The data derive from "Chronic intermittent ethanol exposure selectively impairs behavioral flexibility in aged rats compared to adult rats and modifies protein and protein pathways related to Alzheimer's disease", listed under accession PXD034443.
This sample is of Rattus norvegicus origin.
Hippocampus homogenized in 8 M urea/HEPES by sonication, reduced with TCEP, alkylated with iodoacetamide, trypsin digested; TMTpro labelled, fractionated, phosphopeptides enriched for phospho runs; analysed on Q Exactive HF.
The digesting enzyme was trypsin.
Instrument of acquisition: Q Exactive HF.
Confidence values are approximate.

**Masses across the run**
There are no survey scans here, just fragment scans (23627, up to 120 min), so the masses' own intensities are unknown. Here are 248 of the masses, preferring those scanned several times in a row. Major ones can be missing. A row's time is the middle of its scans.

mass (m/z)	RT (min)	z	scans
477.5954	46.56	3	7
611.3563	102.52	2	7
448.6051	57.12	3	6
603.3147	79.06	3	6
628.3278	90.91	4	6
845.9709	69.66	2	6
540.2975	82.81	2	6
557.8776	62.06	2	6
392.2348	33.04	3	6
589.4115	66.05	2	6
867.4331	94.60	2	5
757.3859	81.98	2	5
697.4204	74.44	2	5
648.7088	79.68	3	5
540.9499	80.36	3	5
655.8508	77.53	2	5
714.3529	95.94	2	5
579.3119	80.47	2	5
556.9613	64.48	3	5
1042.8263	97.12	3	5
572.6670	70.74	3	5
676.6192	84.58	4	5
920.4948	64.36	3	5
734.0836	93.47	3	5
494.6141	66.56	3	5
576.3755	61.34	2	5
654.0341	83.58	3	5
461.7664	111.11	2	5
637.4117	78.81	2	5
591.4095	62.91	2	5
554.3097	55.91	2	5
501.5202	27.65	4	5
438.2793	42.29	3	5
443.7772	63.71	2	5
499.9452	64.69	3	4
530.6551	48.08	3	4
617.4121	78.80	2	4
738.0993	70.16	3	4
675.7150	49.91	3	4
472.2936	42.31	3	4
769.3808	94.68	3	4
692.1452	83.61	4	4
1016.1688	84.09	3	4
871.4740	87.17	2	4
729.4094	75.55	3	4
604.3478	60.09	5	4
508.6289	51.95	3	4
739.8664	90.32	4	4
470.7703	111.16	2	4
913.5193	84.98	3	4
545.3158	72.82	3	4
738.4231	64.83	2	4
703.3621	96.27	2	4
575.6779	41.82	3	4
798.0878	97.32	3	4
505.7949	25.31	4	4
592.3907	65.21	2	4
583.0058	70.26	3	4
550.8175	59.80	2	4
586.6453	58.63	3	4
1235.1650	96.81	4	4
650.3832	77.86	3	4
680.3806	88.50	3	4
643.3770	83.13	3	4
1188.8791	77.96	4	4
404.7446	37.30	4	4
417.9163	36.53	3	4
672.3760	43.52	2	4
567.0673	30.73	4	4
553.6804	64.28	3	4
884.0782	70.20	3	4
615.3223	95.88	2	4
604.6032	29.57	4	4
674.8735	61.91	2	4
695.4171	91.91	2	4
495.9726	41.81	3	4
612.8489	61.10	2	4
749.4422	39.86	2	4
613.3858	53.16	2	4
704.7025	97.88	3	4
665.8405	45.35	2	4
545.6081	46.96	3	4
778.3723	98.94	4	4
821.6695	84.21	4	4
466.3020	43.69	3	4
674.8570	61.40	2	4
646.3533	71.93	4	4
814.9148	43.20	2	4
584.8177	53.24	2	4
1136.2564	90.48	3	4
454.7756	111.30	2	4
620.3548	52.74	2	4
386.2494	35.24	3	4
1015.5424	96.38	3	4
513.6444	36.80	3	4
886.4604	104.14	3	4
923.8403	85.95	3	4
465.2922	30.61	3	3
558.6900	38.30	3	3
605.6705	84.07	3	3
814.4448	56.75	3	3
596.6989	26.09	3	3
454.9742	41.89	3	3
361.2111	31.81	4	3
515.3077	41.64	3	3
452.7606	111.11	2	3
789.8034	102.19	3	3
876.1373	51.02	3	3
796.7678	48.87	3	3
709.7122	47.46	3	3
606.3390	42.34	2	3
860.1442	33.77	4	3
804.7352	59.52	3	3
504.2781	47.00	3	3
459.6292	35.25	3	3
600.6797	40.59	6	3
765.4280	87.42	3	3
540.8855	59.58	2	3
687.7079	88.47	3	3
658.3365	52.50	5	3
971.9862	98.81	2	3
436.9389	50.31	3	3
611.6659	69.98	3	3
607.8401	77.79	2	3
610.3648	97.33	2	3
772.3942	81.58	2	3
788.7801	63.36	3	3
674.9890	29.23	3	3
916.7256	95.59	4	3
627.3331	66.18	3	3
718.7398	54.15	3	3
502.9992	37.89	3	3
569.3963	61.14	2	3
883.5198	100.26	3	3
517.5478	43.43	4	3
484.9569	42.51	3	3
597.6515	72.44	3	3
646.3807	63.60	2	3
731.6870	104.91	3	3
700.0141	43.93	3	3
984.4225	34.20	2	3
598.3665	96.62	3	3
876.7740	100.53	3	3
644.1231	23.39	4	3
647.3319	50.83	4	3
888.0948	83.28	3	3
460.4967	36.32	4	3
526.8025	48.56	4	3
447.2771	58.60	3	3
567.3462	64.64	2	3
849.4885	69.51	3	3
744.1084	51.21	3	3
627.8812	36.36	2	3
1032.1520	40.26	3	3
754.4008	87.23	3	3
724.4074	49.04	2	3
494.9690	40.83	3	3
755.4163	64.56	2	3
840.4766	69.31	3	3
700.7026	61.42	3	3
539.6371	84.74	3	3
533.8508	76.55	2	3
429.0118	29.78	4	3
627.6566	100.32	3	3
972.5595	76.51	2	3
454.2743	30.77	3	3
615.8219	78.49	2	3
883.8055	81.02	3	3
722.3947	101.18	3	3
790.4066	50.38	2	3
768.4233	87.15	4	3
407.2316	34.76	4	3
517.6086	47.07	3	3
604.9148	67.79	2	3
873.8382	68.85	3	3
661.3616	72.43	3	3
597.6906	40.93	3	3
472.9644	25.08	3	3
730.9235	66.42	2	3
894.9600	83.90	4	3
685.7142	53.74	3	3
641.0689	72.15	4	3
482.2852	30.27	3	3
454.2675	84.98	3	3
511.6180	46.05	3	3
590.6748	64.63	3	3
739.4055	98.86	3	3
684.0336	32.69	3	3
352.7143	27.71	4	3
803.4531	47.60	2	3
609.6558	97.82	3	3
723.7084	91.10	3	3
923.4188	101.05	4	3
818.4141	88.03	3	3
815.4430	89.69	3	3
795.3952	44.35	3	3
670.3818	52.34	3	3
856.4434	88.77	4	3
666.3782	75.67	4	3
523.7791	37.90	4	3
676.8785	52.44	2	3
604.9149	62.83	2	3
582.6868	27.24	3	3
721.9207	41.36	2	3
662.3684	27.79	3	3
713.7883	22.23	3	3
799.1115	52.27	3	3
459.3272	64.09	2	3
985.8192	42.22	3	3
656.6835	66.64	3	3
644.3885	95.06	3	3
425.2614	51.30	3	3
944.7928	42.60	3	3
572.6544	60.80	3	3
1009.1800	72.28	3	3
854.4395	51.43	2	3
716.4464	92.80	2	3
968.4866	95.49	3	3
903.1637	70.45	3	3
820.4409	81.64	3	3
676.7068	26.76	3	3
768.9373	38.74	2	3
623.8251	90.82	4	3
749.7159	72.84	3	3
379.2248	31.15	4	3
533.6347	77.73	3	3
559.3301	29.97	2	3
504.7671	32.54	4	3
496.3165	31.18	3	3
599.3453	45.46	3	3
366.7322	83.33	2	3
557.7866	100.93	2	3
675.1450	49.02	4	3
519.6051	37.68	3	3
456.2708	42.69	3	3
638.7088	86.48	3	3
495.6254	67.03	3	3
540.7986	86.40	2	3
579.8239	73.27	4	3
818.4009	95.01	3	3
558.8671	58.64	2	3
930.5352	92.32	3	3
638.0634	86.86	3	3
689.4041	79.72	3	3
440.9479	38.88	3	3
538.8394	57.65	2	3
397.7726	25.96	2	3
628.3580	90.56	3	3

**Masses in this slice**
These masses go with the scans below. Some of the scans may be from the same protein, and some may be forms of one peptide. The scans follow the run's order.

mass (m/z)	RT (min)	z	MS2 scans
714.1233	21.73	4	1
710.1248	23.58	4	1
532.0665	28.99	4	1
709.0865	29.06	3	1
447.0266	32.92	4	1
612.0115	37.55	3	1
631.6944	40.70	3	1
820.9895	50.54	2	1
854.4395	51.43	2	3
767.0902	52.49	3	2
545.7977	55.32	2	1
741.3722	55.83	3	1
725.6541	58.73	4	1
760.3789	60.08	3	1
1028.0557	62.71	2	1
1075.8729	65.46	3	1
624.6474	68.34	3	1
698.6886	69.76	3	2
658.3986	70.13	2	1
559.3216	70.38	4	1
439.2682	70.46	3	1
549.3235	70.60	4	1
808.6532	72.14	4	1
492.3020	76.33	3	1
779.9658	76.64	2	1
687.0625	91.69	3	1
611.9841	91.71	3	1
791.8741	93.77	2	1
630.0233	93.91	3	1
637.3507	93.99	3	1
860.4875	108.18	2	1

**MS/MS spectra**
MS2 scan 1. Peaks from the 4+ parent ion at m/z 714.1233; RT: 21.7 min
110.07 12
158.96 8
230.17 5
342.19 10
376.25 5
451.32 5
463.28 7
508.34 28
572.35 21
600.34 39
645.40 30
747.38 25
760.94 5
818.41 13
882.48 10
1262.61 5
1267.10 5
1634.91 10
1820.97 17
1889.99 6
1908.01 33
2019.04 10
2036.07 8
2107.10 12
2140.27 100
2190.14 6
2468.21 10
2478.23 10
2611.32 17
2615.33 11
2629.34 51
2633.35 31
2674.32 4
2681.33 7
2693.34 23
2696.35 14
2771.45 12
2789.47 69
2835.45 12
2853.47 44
Peak annotations:
451.32	y1 +K(tmtpro)
508.34	y2 +G
645.40	y3 +H
760.94	y8^2+
1634.91	y9 +N
882.48	y10^2+ +E
1820.97	y11 +G
1908.01	y12 +S
2036.07	y13 +Q
2107.10	y14 +A
2478.23	y17 +SHM(ox)
376.25	b1 +(tmtpro)-A
463.28	b2 +S
600.34	b3 +H
747.38	b4 +M(ox)
818.41	b5 +A
1889.99	y12-H2O
2019.04	y13-NH3
2190.14	y15-CH4SO
572.35	a3
2853.47	p
110.07	imm. H
Likeliest peptide: (tmtpro)-ASHM(ox)AQSGENGK(tmtpro)EEQHGK(tmtpro) (99%)

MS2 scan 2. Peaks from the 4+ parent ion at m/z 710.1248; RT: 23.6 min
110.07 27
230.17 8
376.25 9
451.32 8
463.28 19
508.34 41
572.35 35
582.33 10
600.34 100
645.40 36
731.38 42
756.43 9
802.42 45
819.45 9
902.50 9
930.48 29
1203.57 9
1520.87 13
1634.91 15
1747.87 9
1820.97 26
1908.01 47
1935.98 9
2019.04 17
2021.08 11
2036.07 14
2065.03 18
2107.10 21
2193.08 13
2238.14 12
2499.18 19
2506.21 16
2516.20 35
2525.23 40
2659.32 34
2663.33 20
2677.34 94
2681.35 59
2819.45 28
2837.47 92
Relative to scan 1, this peptide measures about 15.99 Da lighter. Recurring here: that scan's y1, y2, y3, y9, y11, y12, y13 and y14. Moved by the same mass: scan 1's b4 to 731.38, b5 to 802.42.
Peak annotations:
451.32	y1 +K(tmtpro)
508.34	y2 +G
645.40	y3 +H
902.50	y5 +EQ
1520.87	y8 +GK(tmtpro)E
1634.91	y9 +N
1820.97	y11 +GE
1908.01	y12 +S
2036.07	y13 +Q
2107.10	y14 +A
2238.14	y15 +M
376.25	b1 +(tmtpro)-A
463.28	b2 +S
600.34	b3 +H
731.38	b4 +M
802.42	b5 +A
930.48	b6 +Q
1203.57	b9 +SGE
1935.98	b13
2065.03	b14 +E
2193.08	b15 +Q
756.43	y4-NH3
2019.04	y13-NH3
582.33	b3-H2O
572.35	a3
2837.47	p
110.07	imm. H
Likeliest peptide: (tmtpro)-ASHMAQSGENGK(tmtpro)EEQHGK(tmtpro) (99%)

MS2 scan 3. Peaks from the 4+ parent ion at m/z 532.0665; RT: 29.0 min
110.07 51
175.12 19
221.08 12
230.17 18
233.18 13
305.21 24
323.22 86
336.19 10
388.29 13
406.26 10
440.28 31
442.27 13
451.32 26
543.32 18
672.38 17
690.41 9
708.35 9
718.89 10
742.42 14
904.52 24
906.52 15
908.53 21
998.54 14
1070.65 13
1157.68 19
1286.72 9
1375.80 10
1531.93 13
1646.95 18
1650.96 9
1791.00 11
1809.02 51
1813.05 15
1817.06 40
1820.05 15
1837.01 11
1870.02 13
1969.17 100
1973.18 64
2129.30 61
Peak annotations:
451.32	y1 +K(tmtpro)
406.26	b1 +(tmtpro)-T
543.32	b2 +H
336.19	b3^2+ +Q
742.42	b4 +A
110.07	imm. H
305.21	tag ion
Likeliest peptide: (tmtpro)-THQALEEEK(tmtpro)K(tmtpro) (90%)

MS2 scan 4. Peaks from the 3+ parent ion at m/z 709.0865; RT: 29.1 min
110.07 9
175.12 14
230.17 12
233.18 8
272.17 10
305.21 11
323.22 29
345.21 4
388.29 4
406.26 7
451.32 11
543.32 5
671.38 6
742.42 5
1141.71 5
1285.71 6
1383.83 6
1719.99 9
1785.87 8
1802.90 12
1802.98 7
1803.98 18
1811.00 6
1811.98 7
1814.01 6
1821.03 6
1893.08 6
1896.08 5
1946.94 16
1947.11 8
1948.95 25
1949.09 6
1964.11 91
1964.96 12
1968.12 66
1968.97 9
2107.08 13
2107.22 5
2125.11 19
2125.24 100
The same neutral mass as scan 3, in a different charge state and at about the same time. The peaks in common include scan 3's b1, b2, b4 and y1.
Peak annotations:
451.32	y1 +K(tmtpro)
1141.71	y4 +EEK(tmtpro)
1383.83	y6 +LE
1719.99	y9 +HQA
406.26	b1 +(tmtpro)-T
543.32	b2 +H
671.38	b3 +Q
742.42	b4 +A
2125.24	p
110.07	imm. H
305.21	tag ion
Likeliest peptide: (tmtpro)-THQALEEEK(tmtpro)K(tmtpro) (90%)

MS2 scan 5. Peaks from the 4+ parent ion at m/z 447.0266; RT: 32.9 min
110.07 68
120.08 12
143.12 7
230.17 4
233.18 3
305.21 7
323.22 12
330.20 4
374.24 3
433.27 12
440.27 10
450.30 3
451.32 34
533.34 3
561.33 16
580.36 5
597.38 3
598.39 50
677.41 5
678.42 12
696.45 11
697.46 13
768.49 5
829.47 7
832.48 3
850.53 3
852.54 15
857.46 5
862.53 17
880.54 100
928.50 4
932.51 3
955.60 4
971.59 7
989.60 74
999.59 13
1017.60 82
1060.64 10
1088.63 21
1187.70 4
Peak annotations:
451.32	y1 +K(tmtpro)
598.39	y2 +F
768.49	y4 +VA
1017.60	b3 +(tmtpro)-K(tmtpro)S(ph)L
1187.70	b5 +VA
999.59	b3-H2O
989.60	a3
120.08	imm. F
305.21	tag ion
Likeliest peptide: (tmtpro)-K(tmtpro)S(ph)LVAFK(tmtpro) (70%) / (tmtpro)-K(tmtpro)S(ph)LAVFK(tmtpro) (10%)
The order of two neighbouring residues is in doubt.

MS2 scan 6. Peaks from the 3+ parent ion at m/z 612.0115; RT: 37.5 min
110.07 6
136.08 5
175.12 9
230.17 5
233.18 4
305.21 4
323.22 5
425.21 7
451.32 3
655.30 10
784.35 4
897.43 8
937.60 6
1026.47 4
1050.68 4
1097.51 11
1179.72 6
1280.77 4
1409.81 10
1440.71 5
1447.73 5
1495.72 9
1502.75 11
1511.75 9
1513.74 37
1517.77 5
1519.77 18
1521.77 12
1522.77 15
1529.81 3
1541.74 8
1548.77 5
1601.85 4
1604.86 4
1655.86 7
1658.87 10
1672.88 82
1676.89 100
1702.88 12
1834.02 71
Peak annotations:
175.12	y1 +R
425.21	y3 +YS
655.30	y5 +TE
784.35	y6 +E
897.43	y7 +I
1026.47	y8 +E
1097.51	y9 +A
937.60	b3 +(tmtpro)-K(tmtpro)AE
1050.68	b4 +I
1179.72	b5 +E
1280.77	b6 +T
1409.81	b7 +E
1834.02	p
136.08	imm. Y
305.21	tag ion
Likeliest peptide: (tmtpro)-K(tmtpro)AEIETEYSR (99%)

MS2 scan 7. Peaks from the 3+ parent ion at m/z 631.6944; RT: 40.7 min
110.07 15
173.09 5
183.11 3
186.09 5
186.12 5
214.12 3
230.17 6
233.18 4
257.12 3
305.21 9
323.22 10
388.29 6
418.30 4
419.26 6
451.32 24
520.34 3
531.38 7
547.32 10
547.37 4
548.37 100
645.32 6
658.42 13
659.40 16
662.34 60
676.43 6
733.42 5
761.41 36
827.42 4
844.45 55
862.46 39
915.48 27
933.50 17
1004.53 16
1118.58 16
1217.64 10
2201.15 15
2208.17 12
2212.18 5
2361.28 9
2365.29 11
Peak annotations:
451.32	y1 +K(tmtpro)
548.37	y2 +P
676.43	y3 +Q
419.26	b1 +(tmtpro)-N
547.32	b2 +Q
662.34	b3 +D
761.41	b4 +V
862.46	b5 +T
933.50	b6 +A
1004.53	b7 +A
1118.58	b8 +N
1217.64	b9 +V
658.42	y3-H2O
659.40	y3-NH3
645.32	b3-NH3
844.45	b5-H2O
915.48	b6-H2O
733.42	a4
173.09	TA internal
186.09	AN internal
186.12	NV-CO internal
214.12	NV internal
257.12	AAN internal
305.21	tag ion
Likeliest peptide: (tmtpro)-NQDVTAANVQPK(tmtpro) (99%)

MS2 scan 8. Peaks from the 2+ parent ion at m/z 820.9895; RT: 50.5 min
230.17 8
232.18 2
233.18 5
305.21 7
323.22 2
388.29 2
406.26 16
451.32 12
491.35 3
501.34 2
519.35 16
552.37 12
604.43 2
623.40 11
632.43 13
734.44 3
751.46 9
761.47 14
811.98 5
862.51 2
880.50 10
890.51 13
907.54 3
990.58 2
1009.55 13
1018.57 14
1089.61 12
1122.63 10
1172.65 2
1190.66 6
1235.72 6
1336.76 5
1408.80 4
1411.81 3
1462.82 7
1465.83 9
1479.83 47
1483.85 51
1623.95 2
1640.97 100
Peak annotations:
451.32	y1 +K(tmtpro)
552.37	y2 +T
623.40	y3 +A
751.46	y4 +Q
880.50	y5 +E
1009.55	y6 +E
1122.63	y7 +I
1235.72	y8 +I
406.26	b1 +(tmtpro)-T
519.35	b2 +I
632.43	b3 +I
761.47	b4 +E
890.51	b5 +E
1018.57	b6 +Q
1089.61	b7 +A
1190.66	b8 +T
734.44	y4-NH3
501.34	b2-H2O
1172.65	b8-H2O
491.35	a2
604.43	a3
990.58	a6
811.98	p-H2O^2+
1640.97	p
305.21	tag ion
Likeliest peptide: (tmtpro)-TIIEEQATK(tmtpro) (99%)

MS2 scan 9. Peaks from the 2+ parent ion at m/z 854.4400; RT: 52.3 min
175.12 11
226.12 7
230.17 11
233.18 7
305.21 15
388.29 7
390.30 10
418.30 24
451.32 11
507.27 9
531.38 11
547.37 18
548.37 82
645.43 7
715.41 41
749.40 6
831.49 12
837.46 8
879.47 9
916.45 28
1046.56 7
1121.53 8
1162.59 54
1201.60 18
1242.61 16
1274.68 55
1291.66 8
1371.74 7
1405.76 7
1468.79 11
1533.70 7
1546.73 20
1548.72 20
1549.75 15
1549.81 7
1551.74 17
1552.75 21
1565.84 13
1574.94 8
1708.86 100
Peak annotations:
175.12	y1 +R
715.41	y7
1201.60	y11
507.27	b2 +(tmtpro)-SD
749.40	b4 +IE
1121.53	b8
305.21	tag ion
Likeliest peptide: (tmtpro)-SDIEEN(deam)GAVEIAR (75%)

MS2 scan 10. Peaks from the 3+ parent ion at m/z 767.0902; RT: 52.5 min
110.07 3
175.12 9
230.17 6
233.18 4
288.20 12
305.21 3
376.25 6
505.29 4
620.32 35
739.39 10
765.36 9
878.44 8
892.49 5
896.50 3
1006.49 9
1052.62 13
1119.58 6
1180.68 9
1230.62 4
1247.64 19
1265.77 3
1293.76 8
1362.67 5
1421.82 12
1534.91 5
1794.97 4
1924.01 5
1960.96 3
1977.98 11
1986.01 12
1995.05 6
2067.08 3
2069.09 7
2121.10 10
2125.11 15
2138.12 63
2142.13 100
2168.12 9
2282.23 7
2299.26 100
Peak annotations:
175.12	y1 +R
288.20	y2 +L
765.36	y6
878.44	y7 +L
1006.49	y8 +Q
1119.58	y9 +L
1247.64	y10 +Q
1362.67	y11 +D
1794.97	y12 +K(tmtpro)
1924.01	y13 +E
376.25	b1 +(tmtpro)-A
505.29	b2 +E
1052.62	b4 +K(tmtpro)D
1180.68	b5 +Q
1293.76	b6 +L
1421.82	b7 +Q
1534.91	b8 +L
1230.62	y10-NH3
1995.05	b12-NH3
1265.77	a6
2299.26	p
305.21	tag ion
Likeliest peptide: (tmtpro)-AEK(tmtpro)DQLQLSC(cam)TELR (99%)

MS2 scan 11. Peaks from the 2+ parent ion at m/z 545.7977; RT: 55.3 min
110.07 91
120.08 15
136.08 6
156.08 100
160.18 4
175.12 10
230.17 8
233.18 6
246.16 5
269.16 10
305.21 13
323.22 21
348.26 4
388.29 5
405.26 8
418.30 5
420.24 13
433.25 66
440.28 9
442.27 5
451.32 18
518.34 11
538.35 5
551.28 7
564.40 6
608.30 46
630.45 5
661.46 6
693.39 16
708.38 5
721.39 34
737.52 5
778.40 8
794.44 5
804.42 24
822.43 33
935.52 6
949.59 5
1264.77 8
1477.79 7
Peak annotations:
156.08	y1 +H
269.16	y2 +L
420.24	b1 +(tmtpro)-D
551.28	b2 +M
608.30	b3 +G
721.39	b4 +I
822.43	b5 +T
935.52	b6 +L
804.42	b5-H2O
693.39	a4
794.44	a5
110.07	imm. H
305.21	tag ion
Likeliest peptide: (tmtpro)-DMGITLH (99%)

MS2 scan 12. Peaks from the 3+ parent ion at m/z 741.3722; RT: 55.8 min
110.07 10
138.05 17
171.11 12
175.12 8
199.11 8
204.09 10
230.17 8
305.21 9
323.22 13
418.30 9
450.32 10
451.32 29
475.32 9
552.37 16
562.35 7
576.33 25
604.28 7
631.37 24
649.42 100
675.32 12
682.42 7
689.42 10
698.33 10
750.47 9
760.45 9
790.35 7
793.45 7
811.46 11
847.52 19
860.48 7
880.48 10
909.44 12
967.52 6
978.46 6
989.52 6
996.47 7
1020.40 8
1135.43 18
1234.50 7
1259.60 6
Peak annotations:
451.32	y1 +K(tmtpro)
552.37	y2 +T
649.42	y3 +P
750.47	y4 +T
847.52	y5 +P
418.30	b1 +(tmtpro)-L
475.32	b2 +G
562.35	b3 +S
631.37	b4-H3PO4
909.44	b6-H2O
996.47	b7-H2O
171.11	PT-CO internal
199.11	PT internal
305.21	tag ion
Likeliest peptide: (tmtpro)-LGSS(ph)PTSSC(cam)NPTPTK(tmtpro) (95%)

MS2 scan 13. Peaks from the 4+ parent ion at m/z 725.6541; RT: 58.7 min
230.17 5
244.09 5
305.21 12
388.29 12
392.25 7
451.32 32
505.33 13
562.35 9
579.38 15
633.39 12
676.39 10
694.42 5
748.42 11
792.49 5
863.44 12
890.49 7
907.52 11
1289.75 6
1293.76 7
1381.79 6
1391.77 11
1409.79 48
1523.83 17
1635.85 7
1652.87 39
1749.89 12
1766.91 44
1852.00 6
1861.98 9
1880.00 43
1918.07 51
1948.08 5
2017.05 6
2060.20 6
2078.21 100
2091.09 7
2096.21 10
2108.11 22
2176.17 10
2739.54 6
Peak annotations:
451.32	y1 +K(tmtpro)
579.38	y2 +Q
792.49	y4 +VN
907.52	y5 +D
392.25	b1 +(tmtpro)-S
505.33	b2 +L
633.39	b3 +Q
748.42	b4 +D
863.44	b5 +D
1409.79	b7 +NK(tmtpro)
1523.83	b8 +N
1652.87	b9 +E
1766.91	b10 +N
1880.00	b11 +L
2108.11	b13 +LD
562.35	y2-NH3
676.39	y3-NH3
890.49	y5-NH3
1391.77	b7-H2O
1635.85	b9-NH3
1749.89	b10-NH3
1861.98	b11-H2O
2091.09	b13-NH3
1381.79	a7
1852.00	a11
244.09	QD internal
305.21	tag ion
Likeliest peptide: (tmtpro)-SLQDDNK(tmtpro)NENLLDVNQK(tmtpro) (99%)

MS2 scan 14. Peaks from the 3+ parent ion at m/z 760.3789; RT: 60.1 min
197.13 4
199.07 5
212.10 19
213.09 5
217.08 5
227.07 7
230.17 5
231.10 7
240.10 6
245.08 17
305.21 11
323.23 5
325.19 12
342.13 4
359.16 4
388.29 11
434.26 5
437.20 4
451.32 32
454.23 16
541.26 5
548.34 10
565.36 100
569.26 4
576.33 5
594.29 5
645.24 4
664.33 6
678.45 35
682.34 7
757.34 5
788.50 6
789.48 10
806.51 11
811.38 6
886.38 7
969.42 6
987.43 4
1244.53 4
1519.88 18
Peak annotations:
451.32	y1 +K(tmtpro)
565.36	y2 +N
678.45	y3 +I
806.51	y4 +Q
245.08	b2 +ED
569.26	b5 +LPN
682.34	b6 +L
811.38	b7 +E
548.34	y2-NH3
788.50	y4-H2O
789.48	y4-NH3
227.07	b2-H2O
437.20	b4-H2O
664.33	b6-H2O
217.08	a2
541.26	a5
212.10	PN internal
213.09	ET-H2O internal
231.10	ET internal
325.19	LPN internal
359.16	TEQ internal
454.23	PNLE internal
305.21	tag ion
Likeliest peptide: EDLPNLESSEETEQINK(tmtpro) (99%)

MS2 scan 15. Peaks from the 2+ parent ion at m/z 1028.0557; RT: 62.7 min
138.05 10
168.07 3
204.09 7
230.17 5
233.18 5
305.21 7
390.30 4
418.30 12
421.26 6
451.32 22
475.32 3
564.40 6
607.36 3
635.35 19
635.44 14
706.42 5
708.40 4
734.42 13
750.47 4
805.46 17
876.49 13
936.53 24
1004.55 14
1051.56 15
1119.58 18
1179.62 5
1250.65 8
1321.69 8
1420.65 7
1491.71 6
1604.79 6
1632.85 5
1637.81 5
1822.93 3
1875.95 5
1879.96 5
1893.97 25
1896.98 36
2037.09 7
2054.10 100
Peak annotations:
451.32	y1 +K(tmtpro)
564.40	y2 +I
635.44	y3 +A
750.47	y4 +D
936.53	y6 +GE
1051.56	y7 +N(deam)
1179.62	y8 +Q
1250.65	y9 +A
1321.69	y10 +A
1637.81	y13 +GC(cam)V
418.30	b1 +(tmtpro)-L
475.32	b2 +G
635.35	b3 +C(cam)
734.42	b4 +V
805.46	b5 +A
876.49	b6 +A
1004.55	b7 +Q
1119.58	b8 +N(deam)
1491.71	b12
1604.79	b13 +I
390.30	a1
607.36	a3
706.42	a4
305.21	tag ion
Likeliest peptide: (tmtpro)-LGC(cam)VAAQN(deam)GEDAIK(tmtpro) (99%)

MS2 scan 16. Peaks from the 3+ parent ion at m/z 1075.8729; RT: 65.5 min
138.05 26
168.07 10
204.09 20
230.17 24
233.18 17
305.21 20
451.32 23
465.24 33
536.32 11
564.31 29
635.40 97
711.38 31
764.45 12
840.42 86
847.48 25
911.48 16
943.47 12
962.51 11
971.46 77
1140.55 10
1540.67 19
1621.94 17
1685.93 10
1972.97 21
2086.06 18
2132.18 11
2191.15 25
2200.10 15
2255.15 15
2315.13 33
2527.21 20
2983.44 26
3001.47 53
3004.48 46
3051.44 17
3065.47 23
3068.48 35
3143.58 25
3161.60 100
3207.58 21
Peak annotations:
451.32	y1 +K(tmtpro)
635.40	y3 +PS
764.45	y4 +E
911.48	y5 +M(ox)
1140.55	y7 +ND
1685.93	y9 +K(tmtpro)L
2255.15	y14
465.24	b1 +(tmtpro)-C(cam)
564.31	b2 +V
711.38	b3 +F
840.42	b4 +E
971.46	b5 +M
1540.67	b10
1972.97	b11 +K(tmtpro)
2086.06	b12 +L
2200.10	b13 +N
2315.13	b14 +D
847.48	y5-CH4SO
962.51	y6-CH4SO
1621.94	y9-CH4SO
2191.15	y14-CH4SO
2527.21	b16-CH4SO
536.32	a2
943.47	a5
305.21	tag ion
Likeliest peptide: (tmtpro)-C(cam)VFEMPNENDK(tmtpro)LNDM(ox)EPSK(tmtpro) (99%)

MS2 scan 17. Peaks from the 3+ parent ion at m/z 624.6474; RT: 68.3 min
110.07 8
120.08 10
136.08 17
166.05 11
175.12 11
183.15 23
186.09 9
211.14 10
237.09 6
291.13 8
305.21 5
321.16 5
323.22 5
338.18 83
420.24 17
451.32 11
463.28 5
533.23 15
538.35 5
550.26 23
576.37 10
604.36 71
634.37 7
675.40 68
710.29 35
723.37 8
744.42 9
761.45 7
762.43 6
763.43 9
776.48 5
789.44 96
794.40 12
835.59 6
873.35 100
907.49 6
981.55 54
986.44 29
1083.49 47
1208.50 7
Peak annotations:
175.12	y1 +R
338.18	y2 +Y
550.26	y4 +PD
710.29	y5 +C(cam)
873.35	y6 +Y
986.44	y7 +L
1083.49	y8 +P
420.24	b1 +(tmtpro)-N(deam)
604.36	b3 +AL
675.40	b4 +A
789.44	b5 +N
321.16	y2-NH3
533.23	y4-NH3
463.28	a2
576.37	a3
761.45	a5
183.15	PL-CO internal
186.09	AN internal
211.14	PL internal
136.08	imm. Y
305.21	tag ion
Likeliest peptide: (tmtpro)-N(deam)ALANPLYC(cam)PDYR (99%)

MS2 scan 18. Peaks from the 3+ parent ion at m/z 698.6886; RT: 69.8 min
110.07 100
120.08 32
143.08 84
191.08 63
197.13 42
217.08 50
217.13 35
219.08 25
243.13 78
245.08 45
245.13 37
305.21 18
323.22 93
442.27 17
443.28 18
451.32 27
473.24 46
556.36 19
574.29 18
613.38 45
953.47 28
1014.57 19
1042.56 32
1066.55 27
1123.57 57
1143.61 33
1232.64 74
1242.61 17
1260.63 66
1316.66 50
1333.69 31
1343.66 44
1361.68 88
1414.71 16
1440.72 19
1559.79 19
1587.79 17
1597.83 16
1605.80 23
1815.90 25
Peak annotations:
953.47	b7
1066.55	b8 +L
1123.57	b9 +G
1260.63	b10 +H
1361.68	b11 +T
1605.80	b13 +PF
243.13	y2-H2O
1242.61	b10-H2O
1343.66	b11-H2O
1440.72	b12-H2O
1587.79	b13-H2O
1815.90	b15-H2O
1232.64	a10
1333.69	a11
473.24	PFLD internal
110.07	imm. H
120.08	imm. F
305.21	tag ion
Likeliest peptide: (tmtpro)-SMTASGNLGHTPFLDEL (90%)

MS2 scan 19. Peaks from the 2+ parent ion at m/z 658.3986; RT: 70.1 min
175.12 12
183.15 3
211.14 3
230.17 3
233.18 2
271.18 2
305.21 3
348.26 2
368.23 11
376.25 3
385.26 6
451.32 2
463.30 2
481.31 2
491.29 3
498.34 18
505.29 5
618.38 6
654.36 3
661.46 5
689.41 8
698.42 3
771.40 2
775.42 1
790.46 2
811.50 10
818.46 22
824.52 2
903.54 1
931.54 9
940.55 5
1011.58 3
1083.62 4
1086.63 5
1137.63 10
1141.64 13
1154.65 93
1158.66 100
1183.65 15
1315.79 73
Peak annotations:
175.12	y1 +R
385.26	y3 +PL
498.34	y4 +L
698.42	y6 +AE
811.50	y7 +L
940.55	y8 +E
376.25	b1 +(tmtpro)-A
505.29	b2 +E
618.38	b3 +L
689.41	b4 +A
818.46	b5 +E
931.54	b6 +L
271.18	y2-NH3
368.23	y3-NH3
481.31	y4-NH3
348.26	a1
790.46	a5
903.54	a6
1315.79	p
305.21	tag ion
Likeliest peptide: (tmtpro)-AELAELPLR (99%)

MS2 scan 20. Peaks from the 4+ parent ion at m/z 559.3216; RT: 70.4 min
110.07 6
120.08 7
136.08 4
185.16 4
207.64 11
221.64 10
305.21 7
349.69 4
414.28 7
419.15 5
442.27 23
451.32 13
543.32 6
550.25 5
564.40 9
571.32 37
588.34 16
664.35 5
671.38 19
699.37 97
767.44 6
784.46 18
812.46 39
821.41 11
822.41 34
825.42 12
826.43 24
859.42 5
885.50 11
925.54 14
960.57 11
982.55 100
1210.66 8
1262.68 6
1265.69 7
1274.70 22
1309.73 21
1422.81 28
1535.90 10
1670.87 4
Peak annotations:
451.32	y1 +K(tmtpro)
564.40	y2 +L
960.57	y6
1210.66	y8 +LD(na)
1309.73	y9 +V
1422.81	y10 +L
1535.90	y11 +I
442.27	b1 +(tmtpro)-H
221.64	b1^2+
571.32	b2 +E
699.37	b3 +Q
812.46	b4 +I
925.54	b5 +L
1274.70	b8 +VLD(na)
1670.87	b12
414.28	a1
543.32	a2
671.38	a3
784.46	a4
419.15	D(na)PPS internal
110.07	imm. H
305.21	tag ion
Likeliest peptide: (tmtpro)-HEQILVLDPPSDLK(tmtpro) and a sodium ion in place of a proton (+21.982 Da), position not fixed by the fragments (90%)

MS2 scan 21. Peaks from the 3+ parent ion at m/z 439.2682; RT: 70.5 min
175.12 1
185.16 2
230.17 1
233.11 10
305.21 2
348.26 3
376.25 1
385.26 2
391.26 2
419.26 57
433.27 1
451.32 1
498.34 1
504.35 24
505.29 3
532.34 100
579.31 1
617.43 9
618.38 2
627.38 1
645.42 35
The same neutral mass as scan 19, at another charge and at about the same time. Recurring here: scan 19's b1, b2, b3, y1, y3 and y4.
Peak annotations:
175.12	y1 +R
385.26	y3 +PL
498.34	y4 +L
627.38	y5 +E
376.25	b1 +(tmtpro)-A
505.29	b2 +E
618.38	b3 +L
348.26	a1
305.21	tag ion
Likeliest peptide: (tmtpro)-AELAELPLR (90%)

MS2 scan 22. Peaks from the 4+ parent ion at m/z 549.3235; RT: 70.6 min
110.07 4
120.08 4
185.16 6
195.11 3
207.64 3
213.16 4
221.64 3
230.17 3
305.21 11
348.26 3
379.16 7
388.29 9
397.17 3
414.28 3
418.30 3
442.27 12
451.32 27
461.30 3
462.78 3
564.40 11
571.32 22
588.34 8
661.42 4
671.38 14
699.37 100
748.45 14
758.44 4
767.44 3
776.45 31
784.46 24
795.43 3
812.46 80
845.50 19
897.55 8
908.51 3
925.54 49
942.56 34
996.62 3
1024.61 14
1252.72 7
Compared with scan 20, this peptide measures about 39.99 Da lighter. The peaks in common include scan 20's b1, b1^2+, b2, b3, b4, b5, y1 and y2.
Peak annotations:
451.32	y1 +K(tmtpro)
564.40	y2 +L
661.42	y3 +D(-h2o)
748.45	y4 +S
845.50	y5 +P
942.56	y6 +P
442.27	b1 +(tmtpro)-H
221.64	b1^2+
571.32	b2 +E
699.37	b3 +Q
812.46	b4 +I
925.54	b5 +L
1024.61	b6 +V
1252.72	b8 +LD
767.44	b11^2+ +PPS
462.78	y6-H2O^2+
795.43	b4-NH3
908.51	b5-NH3
414.28	a1
671.38	a3
784.46	a4
897.55	a5
996.62	a6
185.16	LV-CO internal
195.11	PP internal
213.16	LV internal
379.16	PPSD(-h2o) internal
397.17	DPPS internal
110.07	imm. H
305.21	tag ion
Likeliest peptide: (tmtpro)-HEQILVLDPPSD(-h2o)LK(tmtpro) (80%) / (tmtpro)-HEQILVLDPPS(-h2o)DLK(tmtpro) (10%)
The doubt is over which residue is modified.

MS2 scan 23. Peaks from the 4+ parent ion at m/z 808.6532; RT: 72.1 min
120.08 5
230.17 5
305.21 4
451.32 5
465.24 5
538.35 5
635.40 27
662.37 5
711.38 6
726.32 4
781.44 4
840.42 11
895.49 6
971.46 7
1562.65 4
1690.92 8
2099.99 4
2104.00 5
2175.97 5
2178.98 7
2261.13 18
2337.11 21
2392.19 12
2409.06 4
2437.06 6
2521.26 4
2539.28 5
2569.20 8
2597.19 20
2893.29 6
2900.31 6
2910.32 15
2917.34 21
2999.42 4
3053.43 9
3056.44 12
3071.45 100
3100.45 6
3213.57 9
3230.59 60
Compared with scan 16, this peptide measures about 5.99 Da heavier. Recurring here: scan 16's b1, b3, b4, b5, y1 and y3. Shifted by that mass: that scan's y14 to 2261.13.
Peak annotations:
451.32	y1 +K(tmtpro)
538.35	y2 +S
635.40	y3 +P
895.49	y5 +ME
2261.13	y14
465.24	b1 +(tmtpro)-C(cam)
711.38	b3 +VF
840.42	b4 +E
971.46	b5 +M
1562.65	b10
2337.11	b14
2597.19	b16 +ME
2569.20	a16
120.08	imm. F
305.21	tag ion
Likeliest peptide: (tmtpro)-C(cam)VFEMPNENDK(tmtpro)LNDMEPSK(tmtpro) with a sodium ion in place of a proton (+21.982 Da); the site is not settled (90%)

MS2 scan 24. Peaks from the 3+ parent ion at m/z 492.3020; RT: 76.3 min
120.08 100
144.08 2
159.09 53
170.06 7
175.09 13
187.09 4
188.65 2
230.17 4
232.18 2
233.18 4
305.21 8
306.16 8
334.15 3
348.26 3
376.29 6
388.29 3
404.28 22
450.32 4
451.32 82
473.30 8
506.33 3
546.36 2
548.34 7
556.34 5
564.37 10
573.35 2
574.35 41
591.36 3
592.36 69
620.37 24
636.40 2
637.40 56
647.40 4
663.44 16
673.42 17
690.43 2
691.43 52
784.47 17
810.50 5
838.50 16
Peak annotations:
451.32	y1 +K(tmtpro)
637.40	y2 +W
784.47	y3 +F
404.28	b1 +(tmtpro)-V
592.36	b3 +ST
691.43	b4 +V
838.50	b5 +F
620.37	y2-NH3
473.30	b2-H2O
574.35	b3-H2O
673.42	b4-H2O
376.29	a1
564.37	a3
663.44	a4
810.50	a5
306.16	FW-CO internal
334.15	FW internal
120.08	imm. F
159.09	imm. W
305.21	tag ion
Likeliest peptide: (tmtpro)-VSTVFWK(tmtpro) (99%)

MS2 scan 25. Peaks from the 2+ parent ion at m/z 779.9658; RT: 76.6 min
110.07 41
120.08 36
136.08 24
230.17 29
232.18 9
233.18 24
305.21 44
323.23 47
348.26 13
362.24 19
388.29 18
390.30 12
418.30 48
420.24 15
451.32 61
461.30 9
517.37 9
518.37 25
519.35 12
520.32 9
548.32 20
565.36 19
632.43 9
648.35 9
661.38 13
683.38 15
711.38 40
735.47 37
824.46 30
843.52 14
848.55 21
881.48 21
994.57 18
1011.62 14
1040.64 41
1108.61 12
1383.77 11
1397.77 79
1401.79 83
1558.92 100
Peak annotations:
451.32	y1 +K(tmtpro)
565.36	y2 +N
735.47	y4 +GL
848.55	y5 +L
1011.62	y6 +Y
362.24	b1 +(tmtpro)-G
548.32	b2 +W
711.38	b3 +Y
824.46	b4 +L
881.48	b5 +G
994.57	b6 +L
1108.61	b7 +N
520.32	a2
683.38	a3
1558.92	p
136.08	imm. Y
305.21	tag ion
Likeliest peptide: (tmtpro)-GWYLGLNK(tmtpro) (99%)

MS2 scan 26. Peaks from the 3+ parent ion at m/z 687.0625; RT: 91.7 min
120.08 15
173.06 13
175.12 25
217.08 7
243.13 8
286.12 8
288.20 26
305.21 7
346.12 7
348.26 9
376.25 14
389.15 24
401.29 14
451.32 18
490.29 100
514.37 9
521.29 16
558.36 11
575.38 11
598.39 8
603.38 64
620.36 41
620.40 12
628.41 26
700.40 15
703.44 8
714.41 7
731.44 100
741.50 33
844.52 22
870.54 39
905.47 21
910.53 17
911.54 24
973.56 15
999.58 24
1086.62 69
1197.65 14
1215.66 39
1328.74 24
Peak annotations:
175.12	y1 +R
288.20	y2 +I
401.29	y3 +L
514.37	y4 +I
628.41	y5 +N
741.50	y6 +L
870.54	y7 +E
999.58	y8 +E
1086.62	y9 +S
1215.66	y10 +E
1328.74	y11 +L
376.25	b1 +(tmtpro)-A
490.29	b2 +N
603.38	b3 +L
731.44	b4 +Q
844.52	b5 +L
973.56	b6 +E
1197.65	y10-H2O
714.41	b4-NH3
348.26	a1
575.38	a3
703.44	a4
217.08	ES internal
243.13	LE internal
346.12	ESE internal
305.21	tag ion
Likeliest peptide: (tmtpro)-ANLQLESEELNILIR (99%)

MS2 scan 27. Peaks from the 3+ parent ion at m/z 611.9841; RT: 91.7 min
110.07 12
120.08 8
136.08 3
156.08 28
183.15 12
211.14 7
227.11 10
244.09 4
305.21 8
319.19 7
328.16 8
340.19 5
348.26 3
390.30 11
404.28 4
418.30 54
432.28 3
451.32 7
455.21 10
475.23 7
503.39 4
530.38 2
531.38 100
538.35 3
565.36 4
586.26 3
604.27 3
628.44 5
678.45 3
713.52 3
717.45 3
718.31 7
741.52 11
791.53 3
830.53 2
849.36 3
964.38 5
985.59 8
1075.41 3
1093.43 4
Peak annotations:
156.08	y1 +H
227.11	y2 +A
328.16	y3 +T
475.23	y4 +F
604.27	y5 +E
718.31	y6 +N
849.36	y7 +M
964.38	y8 +D
1093.43	y9 +E
418.30	b1 +(tmtpro)-I
531.38	b2 +I
628.44	b3 +P
741.52	b4 +L
985.59	b6 +ED
586.26	y5-H2O
1075.41	y9-H2O
390.30	a1
503.39	a2
713.52	a4
183.15	IP-CO internal
211.14	IP internal
244.09	NE internal
340.19	PLE internal
455.21	PLED internal
110.07	imm. H
120.08	imm. F
305.21	tag ion
Likeliest peptide: (tmtpro)-IIPLEDMNEFTAH (99%)

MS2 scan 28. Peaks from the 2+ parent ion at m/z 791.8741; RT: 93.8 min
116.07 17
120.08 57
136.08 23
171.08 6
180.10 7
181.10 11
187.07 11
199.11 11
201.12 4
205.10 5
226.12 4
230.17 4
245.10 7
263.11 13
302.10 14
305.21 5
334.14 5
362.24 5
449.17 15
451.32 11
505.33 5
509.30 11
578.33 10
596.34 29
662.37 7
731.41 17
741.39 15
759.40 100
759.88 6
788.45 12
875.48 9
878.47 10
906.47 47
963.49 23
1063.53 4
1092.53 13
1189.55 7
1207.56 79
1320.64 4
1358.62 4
Peak annotations:
116.07	y1 +P
263.11	y2 +M(ox)
362.24	b1 +(tmtpro)-G
509.30	b2 +F
596.34	b3 +S
759.40	b4 +Y
906.47	b5 +F
963.49	b6 +G
1092.53	b7 +E
1207.56	b8 +D
1320.64	b9 +L
199.11	y2-CH4SO
245.10	y2-H2O
578.33	b3-H2O
741.39	b4-H2O
1189.55	b8-H2O
731.41	a4
878.47	a5
759.88	p-CH4SO^2+
187.07	GE internal
205.10	FG internal
302.10	GED internal
334.14	FGE internal
449.17	FGED internal
120.08	imm. F
136.08	imm. Y
305.21	tag ion
Likeliest peptide: (tmtpro)-GFSYFGEDLM(ox)P (99%)

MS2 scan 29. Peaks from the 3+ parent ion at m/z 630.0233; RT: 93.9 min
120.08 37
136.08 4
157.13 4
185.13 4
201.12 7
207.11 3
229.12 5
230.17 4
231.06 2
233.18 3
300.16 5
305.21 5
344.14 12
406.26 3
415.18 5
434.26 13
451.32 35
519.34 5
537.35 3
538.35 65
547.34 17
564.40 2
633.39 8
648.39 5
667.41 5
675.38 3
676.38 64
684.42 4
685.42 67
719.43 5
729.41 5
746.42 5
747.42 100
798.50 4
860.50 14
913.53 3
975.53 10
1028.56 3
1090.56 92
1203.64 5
Peak annotations:
451.32	y1 +K(tmtpro)
538.35	y2 +S
685.42	y3 +F
798.50	y4 +I
913.53	y5 +D
1028.56	y6 +D
434.26	b1 +(tmtpro)-E
547.34	b2 +L
676.38	b3 +E
747.42	b4 +A
860.50	b5 +L
975.53	b6 +D
1090.56	b7 +D
1203.64	b8 +I
667.41	y3-H2O
729.41	b4-H2O
406.26	a1
519.34	a2
648.39	a3
719.43	a4
157.13	AL-CO internal
185.13	AL internal
201.12	LD-CO internal
229.12	LD internal
231.06	DD internal
300.16	ALD internal
344.14	LDD internal
415.18	ALDD internal
120.08	imm. F
305.21	tag ion
Likeliest peptide: (tmtpro)-ELEALDDIFSK(tmtpro) (99%)

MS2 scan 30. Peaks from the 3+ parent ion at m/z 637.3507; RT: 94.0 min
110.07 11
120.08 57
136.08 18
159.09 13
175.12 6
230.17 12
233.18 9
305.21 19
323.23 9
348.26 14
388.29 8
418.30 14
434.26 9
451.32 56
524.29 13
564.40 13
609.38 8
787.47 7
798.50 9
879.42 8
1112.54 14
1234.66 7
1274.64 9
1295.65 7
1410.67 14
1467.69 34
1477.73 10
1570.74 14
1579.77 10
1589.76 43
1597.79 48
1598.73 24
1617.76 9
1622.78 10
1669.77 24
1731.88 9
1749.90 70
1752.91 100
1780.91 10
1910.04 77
Peak annotations:
451.32	y1 +K(tmtpro)
798.50	y4 +IFS
1234.66	y8
434.26	b1 +(tmtpro)-E
1112.54	b7
1910.04	p
120.08	imm. F
305.21	tag ion
Likeliest peptide: (tmtpro)-ELEALDDIFSK(tmtpro) plus a sodium ion in place of a proton (+21.982 Da), site not determined (40%)

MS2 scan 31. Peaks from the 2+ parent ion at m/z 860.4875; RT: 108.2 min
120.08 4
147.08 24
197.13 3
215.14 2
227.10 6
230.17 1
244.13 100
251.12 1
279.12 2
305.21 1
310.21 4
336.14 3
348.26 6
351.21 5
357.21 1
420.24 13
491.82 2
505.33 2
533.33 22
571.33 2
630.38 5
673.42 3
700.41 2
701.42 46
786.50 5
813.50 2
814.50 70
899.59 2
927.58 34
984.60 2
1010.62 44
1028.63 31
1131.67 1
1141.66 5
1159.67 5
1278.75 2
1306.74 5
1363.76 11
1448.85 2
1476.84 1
Peak annotations:
147.08	y1 +Q
244.13	y2 +P
357.21	y3 +L
420.24	b1 +(tmtpro)-D
533.33	b2 +L
630.38	b3 +P
701.42	b4 +A
814.50	b5 +L
927.58	b6 +L
1028.63	b7 +T
1159.67	b8 +M
1306.74	b9 +F
1363.76	b10 +G
1476.84	b11 +L
227.10	y2-NH3
1010.62	b7-H2O
1141.66	b8-H2O
505.33	a2
673.42	a4
786.50	a5
899.59	a6
1131.67	a8
1278.75	a9
1448.85	a11
197.13	LT-H2O internal
215.14	LT internal
251.12	MF-CO internal
279.12	MF internal
336.14	MFG internal
120.08	imm. F
305.21	tag ion
Likeliest peptide: (tmtpro)-DLPALLTMFGLPQ (99%)

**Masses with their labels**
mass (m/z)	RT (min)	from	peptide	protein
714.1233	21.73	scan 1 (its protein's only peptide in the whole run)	(tmtpro)-ASHM(ox)AQSGENGK(tmtpro)EEQHGK(tmtpro)	Mboat2 (rests on one peptide)
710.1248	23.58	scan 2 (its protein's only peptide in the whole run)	(tmtpro)-ASHMAQSGENGK(tmtpro)EEQHGK(tmtpro)	Mboat2 (rests on one peptide)
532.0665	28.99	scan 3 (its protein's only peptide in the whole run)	(tmtpro)-THQALEEEK(tmtpro)K(tmtpro)	Gucy1a2 (rests on one peptide)
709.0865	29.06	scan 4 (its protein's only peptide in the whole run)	(tmtpro)-THQALEEEK(tmtpro)K(tmtpro)	Gucy1a2 (rests on one peptide)
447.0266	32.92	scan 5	(tmtpro)-K(tmtpro)S(ph)LVAFK(tmtpro) (uncertain)	Rpa2, if the peptide is right
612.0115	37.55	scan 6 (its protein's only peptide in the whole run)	(tmtpro)-K(tmtpro)AEIETEYSR	Srgap1 (rests on one peptide)
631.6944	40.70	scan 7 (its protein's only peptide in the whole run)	(tmtpro)-NQDVTAANVQPK(tmtpro)	Rbm33 (rests on one peptide)
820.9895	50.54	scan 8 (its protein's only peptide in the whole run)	(tmtpro)-TIIEEQATK(tmtpro)	Nrbf2 (rests on one peptide)
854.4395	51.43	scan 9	(tmtpro)-SDIEEN(deam)GAVEIAR (uncertain)	Prkar2b, if the peptide is right
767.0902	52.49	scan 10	(tmtpro)-AEK(tmtpro)DQLQLSC(cam)TELR	Specc1
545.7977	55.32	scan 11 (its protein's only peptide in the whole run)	(tmtpro)-DMGITLH	Scfd1 (rests on one peptide)
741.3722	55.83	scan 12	(tmtpro)-LGSS(ph)PTSSC(cam)NPTPTK(tmtpro)	Specc1
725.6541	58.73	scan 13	(tmtpro)-SLQDDNK(tmtpro)NENLLDVNQK(tmtpro)	Bltp2
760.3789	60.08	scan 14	EDLPNLESSEETEQINK(tmtpro)	Vps35
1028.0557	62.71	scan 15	(tmtpro)-LGC(cam)VAAQN(deam)GEDAIK(tmtpro)	Prkce
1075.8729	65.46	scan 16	(tmtpro)-C(cam)VFEMPNENDK(tmtpro)LNDM(ox)EPSK(tmtpro)	Vapa
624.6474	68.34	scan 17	(tmtpro)-N(deam)ALANPLYC(cam)PDYR	Uqcrc2
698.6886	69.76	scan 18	(tmtpro)-SMTASGNLGHTPFLDEL	Uqcrc2
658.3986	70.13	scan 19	(tmtpro)-AELAELPLR	Vps35
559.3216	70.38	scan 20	(tmtpro)-HEQILVLDPPSDLK(tmtpro) + a sodium ion in place of a proton (+21.982 Da) (site open)	Vapa
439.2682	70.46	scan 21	(tmtpro)-AELAELPLR	Vps35
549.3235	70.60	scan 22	(tmtpro)-HEQILVLDPPSD(-h2o)LK(tmtpro) (site uncertain)	Vapa
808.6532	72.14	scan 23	(tmtpro)-C(cam)VFEMPNENDK(tmtpro)LNDMEPSK(tmtpro) plus a sodium ion in place of a proton (+21.982 Da), site not determined	Vapa
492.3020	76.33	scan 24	(tmtpro)-VSTVFWK(tmtpro)	Eif3a
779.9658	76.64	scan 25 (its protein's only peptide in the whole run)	(tmtpro)-GWYLGLNK(tmtpro)	Fgf13 (rests on one peptide)
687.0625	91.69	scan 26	(tmtpro)-ANLQLESEELNILIR	Bltp2
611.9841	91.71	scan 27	(tmtpro)-IIPLEDMNEFTAH	Rpa2
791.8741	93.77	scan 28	(tmtpro)-GFSYFGEDLM(ox)P	Prkce
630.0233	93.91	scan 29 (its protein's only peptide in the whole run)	(tmtpro)-ELEALDDIFSK(tmtpro)	Nenf (rests on one peptide)
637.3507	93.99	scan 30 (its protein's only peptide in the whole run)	(tmtpro)-ELEALDDIFSK(tmtpro) + a sodium ion in place of a proton (+21.982 Da) (site open) (only a guess)	Nenf, if the peptide is right (rests on one peptide)
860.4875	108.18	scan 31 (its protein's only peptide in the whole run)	(tmtpro)-DLPALLTMFGLPQ	Pex5 (rests on one peptide)

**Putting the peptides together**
- Scans 10 and 12: 2 peptides of Sperm antigen with calponin homology and coiled-coil domains 1 (Specc1, A0A0G2K5D7). These scans cover residues 130-144 and 589-602 of its 1058 residues.
- Scans 13 and 26: 2 peptides of Ribosomal protein S6 kinase related (Bltp2, F1LSX1). These scans cover residues 1841-1857 and 1867-1881 of its 2234 residues.
- Scans 14, 19 and 21: 2 peptides of Vacuolar protein sorting-associated protein 35 (Vps35, A0A8I6AI89). These scans cover residues 574-582 and 752-768 of its 796 residues.
- Scans 15 and 28: 2 peptides of Protein kinase C epsilon type (Prkce, P09216). These scans cover residues 650-663 and 727-737 of its 737 residues.
- Scans 16, 20, 22 and 23: 2 peptides of Vesicle-associated membrane protein-associated protein A (Vapa, Q9Z270). These scans cover residues 11-24 and 128-146 of its 249 residues.
- Scans 17 and 18: 2 peptides of Cytochrome b-c1 complex subunit 2, mitochondrial (Uqcrc2, P32551). These scans cover residues 183-195 and 436-452 of its 452 residues.